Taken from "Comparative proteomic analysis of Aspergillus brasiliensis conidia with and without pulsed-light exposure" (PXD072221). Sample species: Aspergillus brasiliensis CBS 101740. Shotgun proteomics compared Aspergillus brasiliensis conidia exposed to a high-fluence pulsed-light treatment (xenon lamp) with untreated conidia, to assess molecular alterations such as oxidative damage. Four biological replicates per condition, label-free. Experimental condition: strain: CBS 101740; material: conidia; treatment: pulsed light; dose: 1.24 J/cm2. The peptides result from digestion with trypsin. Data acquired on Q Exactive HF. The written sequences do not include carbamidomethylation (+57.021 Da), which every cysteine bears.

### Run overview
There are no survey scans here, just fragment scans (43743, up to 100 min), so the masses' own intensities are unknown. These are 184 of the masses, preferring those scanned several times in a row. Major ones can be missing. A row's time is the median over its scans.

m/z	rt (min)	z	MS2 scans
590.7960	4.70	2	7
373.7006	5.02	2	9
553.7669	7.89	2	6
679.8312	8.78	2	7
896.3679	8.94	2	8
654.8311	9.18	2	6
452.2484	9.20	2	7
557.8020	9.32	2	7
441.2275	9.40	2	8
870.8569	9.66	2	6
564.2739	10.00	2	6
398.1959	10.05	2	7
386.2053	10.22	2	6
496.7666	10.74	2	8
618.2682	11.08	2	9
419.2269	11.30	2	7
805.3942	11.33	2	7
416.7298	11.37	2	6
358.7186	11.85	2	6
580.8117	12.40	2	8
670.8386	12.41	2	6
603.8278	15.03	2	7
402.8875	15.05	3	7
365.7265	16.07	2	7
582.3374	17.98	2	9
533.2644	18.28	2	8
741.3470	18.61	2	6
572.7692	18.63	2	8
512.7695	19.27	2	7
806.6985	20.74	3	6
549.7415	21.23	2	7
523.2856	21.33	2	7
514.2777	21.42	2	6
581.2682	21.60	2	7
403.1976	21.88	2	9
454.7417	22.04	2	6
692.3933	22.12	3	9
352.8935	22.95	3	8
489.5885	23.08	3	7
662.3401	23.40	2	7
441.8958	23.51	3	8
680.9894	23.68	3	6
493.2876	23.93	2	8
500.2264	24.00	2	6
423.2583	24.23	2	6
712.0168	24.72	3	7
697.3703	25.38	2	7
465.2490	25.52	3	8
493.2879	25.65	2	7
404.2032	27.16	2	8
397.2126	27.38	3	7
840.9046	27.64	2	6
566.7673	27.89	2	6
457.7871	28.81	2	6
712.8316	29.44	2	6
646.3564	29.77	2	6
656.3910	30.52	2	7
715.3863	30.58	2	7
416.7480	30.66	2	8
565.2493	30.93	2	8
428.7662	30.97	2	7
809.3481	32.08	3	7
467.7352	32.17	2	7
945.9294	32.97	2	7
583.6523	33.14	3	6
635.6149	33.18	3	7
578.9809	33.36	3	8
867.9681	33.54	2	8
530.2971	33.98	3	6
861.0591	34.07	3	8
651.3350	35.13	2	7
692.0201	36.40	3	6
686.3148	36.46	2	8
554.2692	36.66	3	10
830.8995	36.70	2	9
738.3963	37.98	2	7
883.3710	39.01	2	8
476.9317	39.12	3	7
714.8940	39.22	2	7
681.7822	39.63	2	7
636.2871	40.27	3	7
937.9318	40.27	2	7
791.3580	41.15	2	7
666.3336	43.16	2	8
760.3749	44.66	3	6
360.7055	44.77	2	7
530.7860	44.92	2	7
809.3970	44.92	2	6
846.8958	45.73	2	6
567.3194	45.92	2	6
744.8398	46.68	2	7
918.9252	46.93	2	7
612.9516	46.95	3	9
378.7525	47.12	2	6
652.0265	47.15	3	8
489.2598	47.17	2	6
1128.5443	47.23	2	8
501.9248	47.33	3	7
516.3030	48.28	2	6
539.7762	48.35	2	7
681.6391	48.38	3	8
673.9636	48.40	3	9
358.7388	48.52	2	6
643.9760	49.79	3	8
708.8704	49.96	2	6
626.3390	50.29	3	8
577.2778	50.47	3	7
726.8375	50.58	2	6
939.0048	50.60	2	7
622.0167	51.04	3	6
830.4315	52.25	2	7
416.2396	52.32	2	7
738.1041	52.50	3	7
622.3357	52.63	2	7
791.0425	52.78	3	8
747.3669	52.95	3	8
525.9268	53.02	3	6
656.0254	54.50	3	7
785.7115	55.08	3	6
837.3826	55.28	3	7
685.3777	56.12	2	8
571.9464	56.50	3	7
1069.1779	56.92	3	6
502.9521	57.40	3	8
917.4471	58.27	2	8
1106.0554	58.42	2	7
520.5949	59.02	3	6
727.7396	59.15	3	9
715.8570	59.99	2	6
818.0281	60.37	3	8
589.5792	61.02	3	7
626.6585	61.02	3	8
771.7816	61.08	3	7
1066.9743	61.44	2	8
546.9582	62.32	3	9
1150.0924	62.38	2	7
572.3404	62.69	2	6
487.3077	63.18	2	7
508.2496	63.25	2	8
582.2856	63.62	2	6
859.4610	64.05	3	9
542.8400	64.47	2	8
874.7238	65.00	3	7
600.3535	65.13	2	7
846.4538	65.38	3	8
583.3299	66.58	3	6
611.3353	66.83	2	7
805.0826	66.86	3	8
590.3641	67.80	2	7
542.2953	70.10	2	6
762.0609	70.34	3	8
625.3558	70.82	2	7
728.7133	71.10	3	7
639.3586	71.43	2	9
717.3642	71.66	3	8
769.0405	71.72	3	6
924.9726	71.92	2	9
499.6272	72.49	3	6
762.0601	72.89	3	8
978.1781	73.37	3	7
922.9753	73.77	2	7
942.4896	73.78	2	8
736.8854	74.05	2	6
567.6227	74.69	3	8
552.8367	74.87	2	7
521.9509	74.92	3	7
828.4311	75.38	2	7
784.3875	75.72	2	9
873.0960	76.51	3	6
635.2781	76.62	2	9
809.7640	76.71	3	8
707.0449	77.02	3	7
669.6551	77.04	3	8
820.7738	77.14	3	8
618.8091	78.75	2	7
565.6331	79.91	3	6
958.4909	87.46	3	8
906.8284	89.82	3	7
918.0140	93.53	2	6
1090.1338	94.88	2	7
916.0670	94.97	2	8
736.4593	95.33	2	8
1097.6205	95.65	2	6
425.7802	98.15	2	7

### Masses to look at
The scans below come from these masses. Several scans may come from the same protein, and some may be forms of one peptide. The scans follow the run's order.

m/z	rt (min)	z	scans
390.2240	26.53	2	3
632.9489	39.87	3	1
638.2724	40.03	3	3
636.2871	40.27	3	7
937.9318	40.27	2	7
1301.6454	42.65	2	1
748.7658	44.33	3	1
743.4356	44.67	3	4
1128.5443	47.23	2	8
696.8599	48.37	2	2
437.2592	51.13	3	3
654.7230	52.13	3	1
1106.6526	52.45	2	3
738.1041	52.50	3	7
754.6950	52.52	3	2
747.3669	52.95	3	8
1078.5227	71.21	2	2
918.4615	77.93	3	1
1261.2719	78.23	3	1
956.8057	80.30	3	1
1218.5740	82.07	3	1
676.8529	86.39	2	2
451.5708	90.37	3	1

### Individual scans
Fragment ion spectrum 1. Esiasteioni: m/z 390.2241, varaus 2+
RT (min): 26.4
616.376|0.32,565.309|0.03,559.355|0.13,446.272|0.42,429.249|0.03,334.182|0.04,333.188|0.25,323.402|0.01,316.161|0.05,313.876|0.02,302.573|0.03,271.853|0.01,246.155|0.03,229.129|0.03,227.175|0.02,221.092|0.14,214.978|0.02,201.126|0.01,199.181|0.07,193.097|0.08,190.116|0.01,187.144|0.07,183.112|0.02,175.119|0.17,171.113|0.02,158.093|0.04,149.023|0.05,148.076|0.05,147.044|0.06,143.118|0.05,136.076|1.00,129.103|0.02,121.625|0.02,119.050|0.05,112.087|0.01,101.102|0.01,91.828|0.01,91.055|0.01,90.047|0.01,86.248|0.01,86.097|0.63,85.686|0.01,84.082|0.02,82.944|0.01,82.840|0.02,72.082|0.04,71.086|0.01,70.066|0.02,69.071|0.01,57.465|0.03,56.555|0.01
Top hit: YGIISAR
Confidence: high
Alternative assignments: n/a
Peaks accounted for: 175.119: y1; 246.155: y2; 333.188: y3; 446.272: y4; 559.355: y5; 616.376: y6; 221.092: b2; 158.093: y1-NH3; 229.129: y2-NH3; 429.249: b4-H2O; 193.097: a2; 143.118: internal GI-CO; 171.113: internal GI; 199.181: internal II-CO; 227.175: internal II; 86.097: imm(L/I); 112.087: imm(R-NH3); 136.076: imm(Y)

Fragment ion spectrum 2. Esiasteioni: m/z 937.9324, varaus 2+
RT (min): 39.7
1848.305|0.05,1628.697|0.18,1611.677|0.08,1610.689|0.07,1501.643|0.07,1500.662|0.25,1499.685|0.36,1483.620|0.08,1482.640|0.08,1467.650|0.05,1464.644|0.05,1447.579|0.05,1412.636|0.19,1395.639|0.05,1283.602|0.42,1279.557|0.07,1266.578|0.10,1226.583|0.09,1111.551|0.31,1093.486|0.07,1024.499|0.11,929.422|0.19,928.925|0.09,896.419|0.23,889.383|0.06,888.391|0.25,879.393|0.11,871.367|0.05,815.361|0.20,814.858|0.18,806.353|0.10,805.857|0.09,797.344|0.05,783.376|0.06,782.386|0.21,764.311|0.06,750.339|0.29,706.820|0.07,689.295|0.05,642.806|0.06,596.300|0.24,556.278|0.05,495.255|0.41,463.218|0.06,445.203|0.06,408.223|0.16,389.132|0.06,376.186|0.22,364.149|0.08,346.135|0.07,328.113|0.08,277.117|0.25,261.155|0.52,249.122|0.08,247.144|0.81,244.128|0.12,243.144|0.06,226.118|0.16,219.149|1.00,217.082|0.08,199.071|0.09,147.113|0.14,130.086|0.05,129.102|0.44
Top hit: VFESEGDSKNWTSFNK
Confidence: high
Alternative assignments: n/a
Peaks accounted for: 147.113: y1; 261.155: y2; 408.223: y3; 495.255: y4; 596.300: y5; 782.386: y6; 896.419: y7; 1111.551: y9; 556.278: y9^2; 1226.583: y10; 1283.602: y11; 1412.636: y12; 706.820: y12^2; 1499.685: y13; 750.339: y13^2; 1628.697: y14; 814.858: y14^2; 888.391: y15^2; 247.144: b2; 376.186: b3; 463.218: b4; 764.311: b7; 1093.486: b10; 1279.557: b11; 1467.650: b13; 129.102: y1-H2O; 130.086: y1-NH3; 243.144: y2-H2O; 244.128: y2-NH3; 879.393: y7-NH3; 1266.578: y11-NH3; 1395.639: y12-NH3; 1482.640: y13-NH3; 1610.689: y14-H2O; 1611.677: y14-NH3; 805.857: y14-H2O^2; 806.353: y14-NH3^2; 445.203: b4-H2O; 219.149: a2; 928.925: precursor-H2O^2; 929.422: precursor-NH3^2; 199.071: internal ES-H2O; 217.082: internal ES; 249.122: internal FE-CO; 277.117: internal FE; 364.149: internal FES; 389.132: internal SEGD; 815.361: y14^2 isotope

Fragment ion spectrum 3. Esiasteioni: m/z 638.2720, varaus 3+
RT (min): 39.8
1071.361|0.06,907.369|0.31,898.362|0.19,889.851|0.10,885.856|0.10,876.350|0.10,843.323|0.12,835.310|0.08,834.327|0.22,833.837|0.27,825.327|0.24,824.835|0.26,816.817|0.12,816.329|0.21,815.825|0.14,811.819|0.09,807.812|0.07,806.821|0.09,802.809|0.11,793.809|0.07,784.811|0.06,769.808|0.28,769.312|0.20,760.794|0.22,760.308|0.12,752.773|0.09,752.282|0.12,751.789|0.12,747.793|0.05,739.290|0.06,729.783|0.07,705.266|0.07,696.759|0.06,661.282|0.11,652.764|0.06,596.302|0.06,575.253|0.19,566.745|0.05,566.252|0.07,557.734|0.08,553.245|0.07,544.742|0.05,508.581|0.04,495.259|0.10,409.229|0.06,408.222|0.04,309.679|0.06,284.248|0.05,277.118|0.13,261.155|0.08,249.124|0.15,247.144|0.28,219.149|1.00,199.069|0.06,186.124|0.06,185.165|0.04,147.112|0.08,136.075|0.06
Relative to scan 2, the neutral mass is about 37.94 Da heavier. Shared peaks include scan 2's b2, y1, y2, y3, y4 and y5. Moved by the same mass, divided by the ion's charge: scan 2's y13^2 to 769.312, y14^2 to 833.837, y15^2 to 907.369.
Top hit: VFESEGDSKNWTSFNK plus a calcium ion in place of two protons (+37.947 Da), site not determined
Confidence: fairly high
Alternative assignments: n/a
Peaks accounted for: 147.112: y1; 261.155: y2; 408.222: y3; 495.259: y4; 596.302: y5; 661.282: y11^2; 769.312: y13^2; 833.837: y14^2; 907.369: y15^2; 247.144: b2; 652.764: y11-NH3^2; 760.308: y13-H2O^2; 760.794: y13-NH3^2; 824.835: y14-H2O^2; 825.327: y14-NH3^2; 898.362: y15-H2O^2; 219.149: a2; 249.124: internal FE-CO; 277.118: internal FE; 769.808: y13^2 isotope

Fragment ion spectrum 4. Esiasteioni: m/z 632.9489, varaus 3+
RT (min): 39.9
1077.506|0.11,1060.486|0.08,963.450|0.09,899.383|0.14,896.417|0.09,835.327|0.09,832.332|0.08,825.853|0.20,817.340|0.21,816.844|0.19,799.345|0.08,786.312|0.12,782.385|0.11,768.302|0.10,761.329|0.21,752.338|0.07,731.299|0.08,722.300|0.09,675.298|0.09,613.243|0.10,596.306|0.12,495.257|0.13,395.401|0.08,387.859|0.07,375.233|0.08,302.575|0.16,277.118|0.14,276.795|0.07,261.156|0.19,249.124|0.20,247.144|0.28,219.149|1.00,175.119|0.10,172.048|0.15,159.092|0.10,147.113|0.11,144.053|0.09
Against scan 2, the neutral mass is about 21.97 Da heavier. The peaks in common include scan 2's b2, y1, y2, y4, y5, y6 and y7. Shifted by that mass, divided by the ion's charge: that scan's y13^2 to 761.329, y14^2 to 825.853, y15^2 to 899.383.
Top hit: VFESEGDSKNWTSFNK plus a sodium ion in place of a proton (+21.982 Da), site not determined
Confidence: fairly high
Alternative assignments: n/a
Peaks accounted for: 147.113: y1; 261.156: y2; 495.257: y4; 596.306: y5; 782.385: y6; 896.417: y7; 761.329: y13^2; 825.853: y14^2; 899.383: y15^2; 247.144: b2; 752.338: y13-H2O^2; 816.844: y14-H2O^2; 817.340: y14-NH3^2; 219.149: a2; 249.124: internal FE-CO; 277.118: internal FE; 159.092: imm(W)

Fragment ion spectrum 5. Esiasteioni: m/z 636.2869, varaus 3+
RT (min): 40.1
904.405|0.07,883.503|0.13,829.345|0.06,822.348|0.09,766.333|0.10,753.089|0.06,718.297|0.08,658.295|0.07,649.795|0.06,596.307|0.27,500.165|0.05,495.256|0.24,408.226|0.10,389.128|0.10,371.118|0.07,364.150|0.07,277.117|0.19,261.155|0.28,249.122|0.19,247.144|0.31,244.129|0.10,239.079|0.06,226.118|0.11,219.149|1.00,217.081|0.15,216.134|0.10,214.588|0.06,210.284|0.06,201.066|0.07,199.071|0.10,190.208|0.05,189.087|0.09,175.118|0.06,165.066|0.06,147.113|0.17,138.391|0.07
Relative to scan 2, this peptide measures about 31.99 Da heavier. The peaks in common include that scan's b2, y1, y2, y3, y4 and y5. Moved by the same mass, divided by the ion's charge: that scan's y13^2 to 766.333, y15^2 to 904.405.
Top hit: VFESEGDSKNW[+31.9898]TSFNK
Confidence: medium
Alternative assignments: n/a
Peaks accounted for: 147.113: y1; 261.155: y2; 408.226: y3; 495.256: y4; 596.307: y5; 658.295: y11^2; 766.333: y13^2; 904.405: y15^2; 247.144: b2; 244.129: y2-NH3; 649.795: y11-NH3^2; 822.348: y14-NH3^2; 219.149: a2; 189.087: internal TS; 199.071: internal ES-H2O; 216.134: internal SK; 217.081: internal ES; 249.122: internal FE-CO; 277.117: internal FE; 364.150: internal FES; 389.128: internal SEGD

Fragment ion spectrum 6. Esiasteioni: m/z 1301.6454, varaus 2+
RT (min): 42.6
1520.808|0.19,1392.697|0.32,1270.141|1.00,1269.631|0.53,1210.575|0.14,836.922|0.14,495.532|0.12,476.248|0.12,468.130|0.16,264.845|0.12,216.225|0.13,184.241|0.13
Top hit: FAKEIGSSM[+15.9949]DKPSSINEAAITSFR
Confidence: low
Alternative assignments: n/a
Peaks accounted for: 1392.697: y13; 1520.808: y14; 476.248: b4; 1210.575: b11

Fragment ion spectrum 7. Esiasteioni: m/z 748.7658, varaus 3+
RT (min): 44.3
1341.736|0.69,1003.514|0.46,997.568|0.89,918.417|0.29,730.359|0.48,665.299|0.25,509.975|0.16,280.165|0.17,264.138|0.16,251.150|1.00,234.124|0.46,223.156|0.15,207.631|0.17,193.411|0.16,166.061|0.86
Top hit: IHPLSINKPLKPLSDW[+31.9898]VVR
Confidence: very low
Alternative assignments: n/a
Peaks accounted for: 1003.514: y8; 1341.736: y11; 997.568: y17^2; 251.150: b2; 223.156: a2

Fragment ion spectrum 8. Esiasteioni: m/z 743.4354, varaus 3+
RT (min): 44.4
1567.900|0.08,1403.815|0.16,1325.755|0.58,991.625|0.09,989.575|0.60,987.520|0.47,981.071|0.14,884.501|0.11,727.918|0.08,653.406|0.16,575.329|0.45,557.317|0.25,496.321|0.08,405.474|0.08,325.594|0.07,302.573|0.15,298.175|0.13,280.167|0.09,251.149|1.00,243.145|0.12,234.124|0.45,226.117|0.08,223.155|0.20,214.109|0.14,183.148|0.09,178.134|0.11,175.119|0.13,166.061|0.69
Top hit: IHPLSINKPLKPLSDW[+15.9949]VVR
Confidence: low
Alternative assignments: n/a
Peaks accounted for: 175.119: y1; 575.329: y4; 987.520: y8; 1325.755: y11; 1567.900: y13; 884.501: y15^2; 989.575: y17^2; 251.149: b2; 557.317: y4-H2O; 981.071: y17-NH3^2; 223.155: a2; 243.145: internal NK; 280.167: internal PLS-H2O; 298.175: internal PLS

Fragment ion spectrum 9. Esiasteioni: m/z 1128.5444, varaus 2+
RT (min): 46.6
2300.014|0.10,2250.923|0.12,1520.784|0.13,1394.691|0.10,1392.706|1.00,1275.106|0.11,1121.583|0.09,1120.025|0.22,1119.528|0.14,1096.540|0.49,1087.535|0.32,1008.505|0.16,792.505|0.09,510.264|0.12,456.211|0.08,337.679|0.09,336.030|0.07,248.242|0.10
Top hit: EIGSSM[+15.9949]DKPSSINEAAITSFR
Confidence: fairly high
Alternative assignments: n/a
Peaks accounted for: 510.264: y4; 1008.505: y9; 1121.583: y10; 1392.706: y13; 1520.784: y14; 456.211: b5-H2O; 1096.540: precursor-CH4SO^2; 1119.528: precursor-H2O^2; 1120.025: precursor-NH3^2

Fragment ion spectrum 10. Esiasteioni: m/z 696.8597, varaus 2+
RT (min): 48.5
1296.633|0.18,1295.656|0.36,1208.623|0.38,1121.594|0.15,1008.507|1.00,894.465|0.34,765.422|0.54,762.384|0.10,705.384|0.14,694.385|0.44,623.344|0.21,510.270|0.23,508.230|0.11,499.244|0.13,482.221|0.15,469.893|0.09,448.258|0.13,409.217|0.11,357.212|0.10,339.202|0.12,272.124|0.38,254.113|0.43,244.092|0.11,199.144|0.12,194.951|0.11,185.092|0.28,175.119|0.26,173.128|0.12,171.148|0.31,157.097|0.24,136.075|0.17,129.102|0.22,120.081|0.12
Relative to scan 9, the neutral mass is about 863.37 Da lighter. Recurring here: scan 9's y4, y9 and y10.
Top hit: PSSINEAAITSFR
Confidence: high
Alternative assignments: n/a
Peaks accounted for: 175.119: y1; 409.217: y3; 510.270: y4; 623.344: y5; 694.385: y6; 765.422: y7; 894.465: y8; 1008.507: y9; 1121.594: y10; 1208.623: y11; 1295.656: y12; 185.092: b2; 272.124: b3; 499.244: b5; 254.113: b3-H2O; 482.221: b5-NH3; 157.097: a2; 244.092: internal NE; 357.212: internal AAIT; 120.081: imm(F)

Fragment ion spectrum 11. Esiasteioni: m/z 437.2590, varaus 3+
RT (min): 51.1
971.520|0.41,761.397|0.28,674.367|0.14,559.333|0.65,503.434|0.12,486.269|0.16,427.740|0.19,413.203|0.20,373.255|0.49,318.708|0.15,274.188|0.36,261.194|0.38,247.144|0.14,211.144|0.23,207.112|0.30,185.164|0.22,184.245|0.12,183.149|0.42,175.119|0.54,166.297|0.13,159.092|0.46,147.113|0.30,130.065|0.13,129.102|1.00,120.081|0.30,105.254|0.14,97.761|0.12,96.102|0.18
Top hit: PLKPLSDWVVR
Confidence: high
Alternative assignments: n/a
Peaks accounted for: 175.119: y1; 274.188: y2; 373.255: y3; 559.333: y4; 674.367: y5; 761.397: y6; 486.269: y8^2; 211.144: b2; 318.708: b6^2; 183.149: a2; 413.203: internal PLSD; 159.092: imm(W)

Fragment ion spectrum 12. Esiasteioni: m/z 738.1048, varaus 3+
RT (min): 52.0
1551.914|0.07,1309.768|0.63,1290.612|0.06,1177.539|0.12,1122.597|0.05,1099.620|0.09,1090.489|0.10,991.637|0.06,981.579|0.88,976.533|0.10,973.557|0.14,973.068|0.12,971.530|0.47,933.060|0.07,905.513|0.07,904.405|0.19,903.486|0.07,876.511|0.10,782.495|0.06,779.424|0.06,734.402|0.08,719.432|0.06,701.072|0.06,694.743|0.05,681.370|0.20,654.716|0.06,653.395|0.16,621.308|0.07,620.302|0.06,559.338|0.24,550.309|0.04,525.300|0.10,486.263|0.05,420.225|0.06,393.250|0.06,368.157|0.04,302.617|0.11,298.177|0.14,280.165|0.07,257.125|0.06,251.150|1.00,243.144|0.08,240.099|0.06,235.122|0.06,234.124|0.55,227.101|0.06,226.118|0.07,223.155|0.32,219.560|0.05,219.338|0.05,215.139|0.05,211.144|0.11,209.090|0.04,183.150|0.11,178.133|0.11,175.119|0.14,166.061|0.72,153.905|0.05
Compared with scan 11, the neutral mass is about 902.54 Da heavier. Recurring here: that scan's y1, y4 and y8^2.
Top hit: IHPLSINKPLKPLSDWVVR
Confidence: high
Alternative assignments: n/a
Peaks accounted for: 175.119: y1; 559.338: y4; 971.530: y8; 486.263: y8^2; 1099.620: y9; 550.309: y9^2; 1309.768: y11; 719.432: y12^2; 1551.914: y13; 876.511: y15^2; 933.060: y16^2; 981.579: y17^2; 251.150: b2; 973.068: y17-NH3^2; 223.155: a2; 183.150: internal PL-CO; 211.144: internal PL; 243.144: internal NK; 280.165: internal PLS-H2O; 298.177: internal PLS; 525.300: internal PLSIN; 653.395: internal PLSINK

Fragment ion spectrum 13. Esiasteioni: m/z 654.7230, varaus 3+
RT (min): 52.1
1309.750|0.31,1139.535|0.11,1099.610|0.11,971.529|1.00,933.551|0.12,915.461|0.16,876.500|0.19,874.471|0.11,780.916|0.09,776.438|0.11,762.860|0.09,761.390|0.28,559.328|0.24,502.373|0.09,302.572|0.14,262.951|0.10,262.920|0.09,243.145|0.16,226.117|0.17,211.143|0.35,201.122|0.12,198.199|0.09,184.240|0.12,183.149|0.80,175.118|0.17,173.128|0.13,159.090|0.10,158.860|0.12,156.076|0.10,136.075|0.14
Against scan 12, this peptide measures about 250.15 Da lighter. The peaks in common include scan 12's y1, y4, y8, y9, y11 and y15^2.
Top hit: PLSINKPLKPLSDWVVR
Confidence: high
Alternative assignments: n/a
Peaks accounted for: 175.118: y1; 559.328: y4; 761.390: y6; 874.471: y7; 971.529: y8; 1099.610: y9; 1309.750: y11; 776.438: y13^2; 876.500: y15^2; 211.143: b2; 183.149: a2; 173.128: internal LS-CO; 201.122: internal LS; 243.145: internal NK; 159.090: imm(W)

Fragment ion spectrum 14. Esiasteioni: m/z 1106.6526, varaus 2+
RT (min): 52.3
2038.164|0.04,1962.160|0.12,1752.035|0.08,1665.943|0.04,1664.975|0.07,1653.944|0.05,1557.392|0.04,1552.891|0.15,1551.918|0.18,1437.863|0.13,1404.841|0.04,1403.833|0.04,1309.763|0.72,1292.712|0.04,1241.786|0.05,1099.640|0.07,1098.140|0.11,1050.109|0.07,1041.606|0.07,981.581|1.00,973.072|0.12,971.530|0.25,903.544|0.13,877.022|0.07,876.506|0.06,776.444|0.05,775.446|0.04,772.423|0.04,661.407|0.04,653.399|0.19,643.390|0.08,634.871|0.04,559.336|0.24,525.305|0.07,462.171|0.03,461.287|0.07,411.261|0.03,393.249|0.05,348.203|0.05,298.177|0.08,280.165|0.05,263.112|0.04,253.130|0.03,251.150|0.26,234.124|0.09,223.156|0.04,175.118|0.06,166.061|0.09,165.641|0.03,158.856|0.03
Same neutral mass as scan 12, in a different charge state and at about the same time. The peaks in common include that scan's y1, y4, y8, y9, y11, y13, y15^2 and y17^2.
Top hit: IHPLSINKPLKPLSDWVVR
Confidence: high
Alternative assignments: n/a
Peaks accounted for: 175.118: y1; 559.336: y4; 971.530: y8; 1099.640: y9; 1309.763: y11; 1437.863: y12; 1551.918: y13; 776.444: y13^2; 1664.975: y14; 1752.035: y15; 876.506: y15^2; 1962.160: y17; 981.581: y17^2; 1050.109: y18^2; 251.150: b2; 348.203: b3; 461.287: b4; 661.407: b6; 775.446: b7; 903.544: b8; 1241.786: b11; 1653.944: b15; 2038.164: b18; 1292.712: y11-NH3; 973.072: y17-NH3^2; 1041.606: y18-NH3^2; 643.390: b6-H2O; 223.156: a2; 1098.140: precursor-NH3^2; 280.165: internal PLS-H2O; 298.177: internal PLS; 411.261: internal PLSI; 525.305: internal PLSIN; 653.399: internal PLSINK

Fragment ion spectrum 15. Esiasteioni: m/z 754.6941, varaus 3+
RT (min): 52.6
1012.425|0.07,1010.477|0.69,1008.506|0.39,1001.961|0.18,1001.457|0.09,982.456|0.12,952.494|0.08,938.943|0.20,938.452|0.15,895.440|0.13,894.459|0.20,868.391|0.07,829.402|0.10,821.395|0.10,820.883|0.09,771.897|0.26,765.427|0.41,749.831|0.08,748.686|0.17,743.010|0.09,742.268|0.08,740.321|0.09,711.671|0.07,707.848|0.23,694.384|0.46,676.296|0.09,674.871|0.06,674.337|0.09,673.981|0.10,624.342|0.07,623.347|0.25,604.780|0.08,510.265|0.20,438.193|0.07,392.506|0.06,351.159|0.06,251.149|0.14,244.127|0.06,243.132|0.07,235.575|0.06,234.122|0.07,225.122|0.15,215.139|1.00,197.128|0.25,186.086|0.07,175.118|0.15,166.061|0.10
Against scan 10, the neutral mass is about 869.36 Da heavier. The peaks in common include that scan's y1, y4, y5, y6, y7, y8 and y9.
Top hit: EIGSSMDKPSSINEAAITSFR, carrying a sodium ion in place of a proton (+21.982 Da) at an undetermined site
Confidence: fairly high
Alternative assignments: n/a
Peaks accounted for: 175.118: y1; 510.265: y4; 623.347: y5; 694.384: y6; 765.427: y7; 894.459: y8; 1008.506: y9; 829.402: y15^2; 938.452: y17^2; 1010.477: y19^2; 673.981: y19^3; 243.132: b2; 742.268: b7; 820.883: y15-NH3^2; 1001.457: y19-H2O^2; 1001.961: y19-NH3^2; 225.122: b2-H2O; 676.296: b13-NH3^2; 740.321: b14-H2O^2; 868.391: b17-NH3^2; 215.139: a2; 748.686: precursor-H2O^3

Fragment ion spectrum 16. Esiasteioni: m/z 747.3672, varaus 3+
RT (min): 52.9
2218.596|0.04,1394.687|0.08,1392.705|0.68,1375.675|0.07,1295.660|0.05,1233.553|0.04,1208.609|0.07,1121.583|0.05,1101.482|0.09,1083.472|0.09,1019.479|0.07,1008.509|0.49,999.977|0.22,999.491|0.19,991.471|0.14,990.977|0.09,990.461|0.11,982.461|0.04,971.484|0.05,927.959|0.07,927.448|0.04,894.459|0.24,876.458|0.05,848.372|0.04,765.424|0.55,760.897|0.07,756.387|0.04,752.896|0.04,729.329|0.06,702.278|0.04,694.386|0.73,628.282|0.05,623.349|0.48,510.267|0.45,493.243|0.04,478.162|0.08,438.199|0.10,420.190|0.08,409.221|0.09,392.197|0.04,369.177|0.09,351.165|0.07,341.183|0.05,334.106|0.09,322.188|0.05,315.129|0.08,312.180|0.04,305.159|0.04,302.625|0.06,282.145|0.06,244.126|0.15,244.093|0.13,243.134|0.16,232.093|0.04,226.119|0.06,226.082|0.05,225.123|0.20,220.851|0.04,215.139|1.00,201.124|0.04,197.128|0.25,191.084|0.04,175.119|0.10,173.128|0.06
Against scan 9, this peptide measures about 15.99 Da lighter. Recurring here: scan 9's y4, y9, y10 and y13.
Top hit: EIGSSMDKPSSINEAAITSFR
Confidence: high
Alternative assignments: n/a
Peaks accounted for: 175.119: y1; 322.188: y2; 409.221: y3; 510.267: y4; 623.349: y5; 312.180: y5^2; 694.386: y6; 765.424: y7; 894.459: y8; 1008.509: y9; 1121.583: y10; 1208.609: y11; 1295.660: y12; 1392.705: y13; 760.897: y14^2; 927.448: y17^2; 999.491: y19^2; 243.134: b2; 848.372: b8; 305.159: y2-NH3; 392.197: y3-NH3; 493.243: y4-NH3; 876.458: y8-H2O; 991.471: y9-NH3; 1375.675: y13-NH3; 990.461: y19-H2O^2; 990.977: y19-NH3^2; 225.123: b2-H2O; 282.145: b3-H2O; 369.177: b4-H2O; 702.278: b7-H2O; 1101.482: b11-H2O; 729.329: b14-H2O^2; 215.139: a2; 173.128: internal SI-CO; 201.124: internal SI; 226.082: internal NE-H2O; 232.093: internal GSS; 244.093: internal NE; 244.126: internal DK; 315.129: internal NEA; 334.106: internal SMD; 341.183: internal DKP

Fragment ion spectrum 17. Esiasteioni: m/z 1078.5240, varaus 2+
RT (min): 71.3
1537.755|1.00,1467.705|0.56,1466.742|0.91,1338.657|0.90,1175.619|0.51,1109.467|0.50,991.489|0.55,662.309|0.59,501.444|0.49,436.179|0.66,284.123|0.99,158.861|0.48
Top hit: PADSTFAGAYAISDDSEVVLK
Confidence: fairly high
Alternative assignments: n/a
Peaks accounted for: 991.489: y9; 1175.619: y11; 1338.657: y12; 1466.742: y14; 1537.755: y15; 284.123: b3

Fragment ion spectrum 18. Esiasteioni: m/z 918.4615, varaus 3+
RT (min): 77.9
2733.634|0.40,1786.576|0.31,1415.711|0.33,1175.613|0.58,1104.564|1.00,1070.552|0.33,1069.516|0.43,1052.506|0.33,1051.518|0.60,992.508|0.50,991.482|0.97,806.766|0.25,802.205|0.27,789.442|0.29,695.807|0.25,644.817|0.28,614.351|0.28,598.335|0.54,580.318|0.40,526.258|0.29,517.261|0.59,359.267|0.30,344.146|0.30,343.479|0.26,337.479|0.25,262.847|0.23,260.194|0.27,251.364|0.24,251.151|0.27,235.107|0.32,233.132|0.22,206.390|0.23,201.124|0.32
Top hit: HIVTFPADSTFAGAYAISDDSEVVLK
Confidence: fairly high
Alternative assignments: n/a
Peaks accounted for: 260.194: y2; 359.267: y3; 789.442: y7; 991.482: y9; 1104.564: y10; 1175.613: y11; 251.151: b2; 598.335: b5; 1069.516: b10; 1415.711: b14; 580.318: b5-H2O; 1051.518: b10-H2O; 526.258: b10-H2O^2; 201.124: internal VT; 235.107: internal AY

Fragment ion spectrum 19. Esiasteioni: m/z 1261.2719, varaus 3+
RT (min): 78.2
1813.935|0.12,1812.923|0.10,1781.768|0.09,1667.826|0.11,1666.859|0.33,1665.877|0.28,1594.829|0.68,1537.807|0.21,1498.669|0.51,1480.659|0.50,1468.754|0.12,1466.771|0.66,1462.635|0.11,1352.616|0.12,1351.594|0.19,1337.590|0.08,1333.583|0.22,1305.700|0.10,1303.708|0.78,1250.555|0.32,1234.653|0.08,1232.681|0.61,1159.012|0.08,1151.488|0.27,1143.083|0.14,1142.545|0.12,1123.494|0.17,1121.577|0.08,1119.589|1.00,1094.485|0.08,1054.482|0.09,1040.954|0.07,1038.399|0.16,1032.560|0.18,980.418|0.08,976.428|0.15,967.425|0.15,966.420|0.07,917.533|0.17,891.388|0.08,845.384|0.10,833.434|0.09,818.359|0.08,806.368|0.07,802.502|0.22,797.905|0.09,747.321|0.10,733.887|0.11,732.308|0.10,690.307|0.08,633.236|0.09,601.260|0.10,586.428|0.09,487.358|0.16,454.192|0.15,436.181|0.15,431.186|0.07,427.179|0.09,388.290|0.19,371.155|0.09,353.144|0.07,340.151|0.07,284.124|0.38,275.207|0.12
Top hit: no confident match

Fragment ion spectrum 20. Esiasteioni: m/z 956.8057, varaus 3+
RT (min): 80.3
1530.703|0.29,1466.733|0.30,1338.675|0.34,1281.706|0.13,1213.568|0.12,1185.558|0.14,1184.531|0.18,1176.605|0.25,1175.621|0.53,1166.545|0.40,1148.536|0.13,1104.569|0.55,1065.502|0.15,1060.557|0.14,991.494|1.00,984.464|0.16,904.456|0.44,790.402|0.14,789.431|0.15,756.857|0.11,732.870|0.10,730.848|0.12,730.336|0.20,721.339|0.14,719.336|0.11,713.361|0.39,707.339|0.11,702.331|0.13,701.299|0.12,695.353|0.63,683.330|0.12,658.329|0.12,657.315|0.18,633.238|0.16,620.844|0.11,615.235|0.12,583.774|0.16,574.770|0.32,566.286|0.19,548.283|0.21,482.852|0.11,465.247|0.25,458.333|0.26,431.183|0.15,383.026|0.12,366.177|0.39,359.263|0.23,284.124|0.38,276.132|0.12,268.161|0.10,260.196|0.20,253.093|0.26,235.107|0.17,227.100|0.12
Relative to scan 18, this peptide measures about 115.03 Da heavier. Recurring here: that scan's y2, y3, y7, y9, y10 and y11. Moved by the same mass: that scan's b2 to 366.177 (b3 here), b5 to 713.361 (b6 here).
Top hit: DHIVTFPADSTFAGAYAISDDSEVVLK
Confidence: high
Alternative assignments: n/a
Peaks accounted for: 260.196: y2; 359.263: y3; 458.333: y4; 789.431: y7; 904.456: y8; 991.494: y9; 1104.569: y10; 1175.621: y11; 1338.675: y12; 1466.733: y14; 253.093: b2; 366.177: b3; 465.247: b4; 566.286: b5; 713.361: b6; 730.336: b14^2; 1530.703: b15; 548.283: b5-H2O; 695.353: b6-H2O; 1065.502: b10-H2O; 1166.545: b11-H2O; 583.774: b11-H2O^2; 657.315: b12-H2O^2; 721.339: b14-H2O^2; 756.857: b15-H2O^2; 235.107: internal AY; 276.132: internal FAG; 284.124: internal PAD

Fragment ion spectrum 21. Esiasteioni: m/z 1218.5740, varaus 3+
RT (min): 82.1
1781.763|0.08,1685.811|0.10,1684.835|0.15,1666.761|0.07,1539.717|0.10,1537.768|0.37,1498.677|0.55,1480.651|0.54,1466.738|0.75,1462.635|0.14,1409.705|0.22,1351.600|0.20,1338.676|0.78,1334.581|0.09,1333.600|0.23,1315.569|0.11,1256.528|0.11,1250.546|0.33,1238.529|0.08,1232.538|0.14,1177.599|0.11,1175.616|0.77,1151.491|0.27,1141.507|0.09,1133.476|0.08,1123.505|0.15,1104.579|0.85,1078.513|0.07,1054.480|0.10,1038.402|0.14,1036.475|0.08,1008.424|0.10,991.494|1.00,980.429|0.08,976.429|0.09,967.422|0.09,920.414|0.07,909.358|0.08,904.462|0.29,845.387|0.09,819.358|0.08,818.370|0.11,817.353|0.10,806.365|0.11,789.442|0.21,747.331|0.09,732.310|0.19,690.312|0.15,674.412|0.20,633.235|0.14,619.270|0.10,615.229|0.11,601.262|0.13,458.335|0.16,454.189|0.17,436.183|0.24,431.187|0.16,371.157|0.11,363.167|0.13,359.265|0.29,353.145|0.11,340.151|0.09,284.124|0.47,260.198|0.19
Top hit: not identified

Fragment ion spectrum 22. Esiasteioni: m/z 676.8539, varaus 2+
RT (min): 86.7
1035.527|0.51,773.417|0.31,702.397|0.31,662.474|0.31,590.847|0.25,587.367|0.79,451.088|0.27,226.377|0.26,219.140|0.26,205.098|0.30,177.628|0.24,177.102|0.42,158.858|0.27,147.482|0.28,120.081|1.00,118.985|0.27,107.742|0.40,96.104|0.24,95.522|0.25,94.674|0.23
Top hit: GFLDFADWLIR
Confidence: high
Alternative assignments: n/a
Peaks accounted for: 587.367: y4; 702.397: y5; 773.417: y6; 1035.527: y8; 205.098: b2; 177.102: a2; 120.081: imm(F)

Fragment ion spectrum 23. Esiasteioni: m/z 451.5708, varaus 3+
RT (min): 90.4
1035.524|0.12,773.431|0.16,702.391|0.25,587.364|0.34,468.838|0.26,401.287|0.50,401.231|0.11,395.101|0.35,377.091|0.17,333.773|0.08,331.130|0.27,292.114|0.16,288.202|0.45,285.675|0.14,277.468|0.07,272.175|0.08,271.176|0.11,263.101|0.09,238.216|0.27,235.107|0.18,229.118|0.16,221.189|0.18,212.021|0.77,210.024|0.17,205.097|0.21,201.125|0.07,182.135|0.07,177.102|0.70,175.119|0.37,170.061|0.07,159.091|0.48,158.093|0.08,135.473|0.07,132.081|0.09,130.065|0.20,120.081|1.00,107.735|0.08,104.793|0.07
The same neutral mass as scan 22, in a different charge state, but 4 min later. Recurring here: that scan's b2, y4, y5, y6 and y8.
Top hit: GFLDFADWLIR
Confidence: high
Alternative assignments: n/a
Peaks accounted for: 175.119: y1; 288.202: y2; 401.287: y3; 587.364: y4; 702.391: y5; 773.431: y6; 1035.524: y8; 205.097: b2; 158.093: y1-NH3; 271.176: y2-NH3; 285.675: y4-NH3^2; 177.102: a2; 201.125: internal LD-CO; 229.118: internal LD; 235.107: internal DF-CO; 263.101: internal DF; 120.081: imm(F); 159.091: imm(W)

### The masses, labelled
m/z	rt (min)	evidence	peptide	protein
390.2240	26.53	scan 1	YGIISAR	Phosphatidylserine decarboxylase (A0A1L9U396)
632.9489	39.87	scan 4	VFESEGDSKNWTSFNK plus a sodium ion in place of a proton (+21.982 Da), site not determined	Phosphatidylserine decarboxylase (A0A1L9U396)
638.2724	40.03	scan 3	VFESEGDSKNWTSFNK + a calcium ion in place of two protons (+37.947 Da) (site open)	Phosphatidylserine decarboxylase (A0A1L9U396)
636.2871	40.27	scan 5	VFESEGDSKNW[+31.9898]TSFNK (uncertain)	Phosphatidylserine decarboxylase (A0A1L9U396), if the peptide is right
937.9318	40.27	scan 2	VFESEGDSKNWTSFNK	Phosphatidylserine decarboxylase (A0A1L9U396)
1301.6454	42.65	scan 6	FAKEIGSSM[+15.9949]DKPSSINEAAITSFR (uncertain)	Phosphatidylserine decarboxylase (A0A1L9U396), if the peptide is right
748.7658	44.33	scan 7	IHPLSINKPLKPLSDW[+31.9898]VVR (only a guess)	Phosphatidylserine decarboxylase (A0A1L9U396), if the peptide is right
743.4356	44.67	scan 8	IHPLSINKPLKPLSDW[+15.9949]VVR (only a guess)	Phosphatidylserine decarboxylase (A0A1L9U396), if the peptide is right
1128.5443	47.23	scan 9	EIGSSM[+15.9949]DKPSSINEAAITSFR	Phosphatidylserine decarboxylase (A0A1L9U396)
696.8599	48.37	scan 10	PSSINEAAITSFR	Phosphatidylserine decarboxylase (A0A1L9U396)
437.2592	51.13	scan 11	PLKPLSDWVVR	Phosphatidylserine decarboxylase (A0A1L9U396)
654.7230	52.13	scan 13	PLSINKPLKPLSDWVVR	Phosphatidylserine decarboxylase (A0A1L9U396)
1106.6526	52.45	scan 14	IHPLSINKPLKPLSDWVVR	Phosphatidylserine decarboxylase (A0A1L9U396)
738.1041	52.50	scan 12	IHPLSINKPLKPLSDWVVR	Phosphatidylserine decarboxylase (A0A1L9U396)
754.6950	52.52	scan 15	EIGSSMDKPSSINEAAITSFR with a sodium ion in place of a proton (+21.982 Da); the site is not settled	Phosphatidylserine decarboxylase (A0A1L9U396)
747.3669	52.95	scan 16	EIGSSMDKPSSINEAAITSFR	Phosphatidylserine decarboxylase (A0A1L9U396)
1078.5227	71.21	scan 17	PADSTFAGAYAISDDSEVVLK	Phosphatidylserine decarboxylase (A0A1L9U396)
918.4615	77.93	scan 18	HIVTFPADSTFAGAYAISDDSEVVLK	Phosphatidylserine decarboxylase (A0A1L9U396)
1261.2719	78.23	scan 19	unlabelled	-
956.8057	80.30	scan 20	DHIVTFPADSTFAGAYAISDDSEVVLK	Phosphatidylserine decarboxylase (A0A1L9U396)
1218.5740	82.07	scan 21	unlabelled	-
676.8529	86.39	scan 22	GFLDFADWLIR	Phosphatidylserine decarboxylase (A0A1L9U396)
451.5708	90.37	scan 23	GFLDFADWLIR	Phosphatidylserine decarboxylase (A0A1L9U396)

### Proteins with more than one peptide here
- Scans 1, 2, 3, 4, 9, 10, 11, 12, 13, 14, 15, 16, 17, 18, 20, 22 and 23: 11 peptides of Phosphatidylserine decarboxylase (ASPBRDRAFT_49221, A0A1L9U396). These scans cover residues 40-57, 93-111, 115-135, 142-157 and 175-201 of its 437 residues. Scans 5, 6, 7 and 8 may belong here too.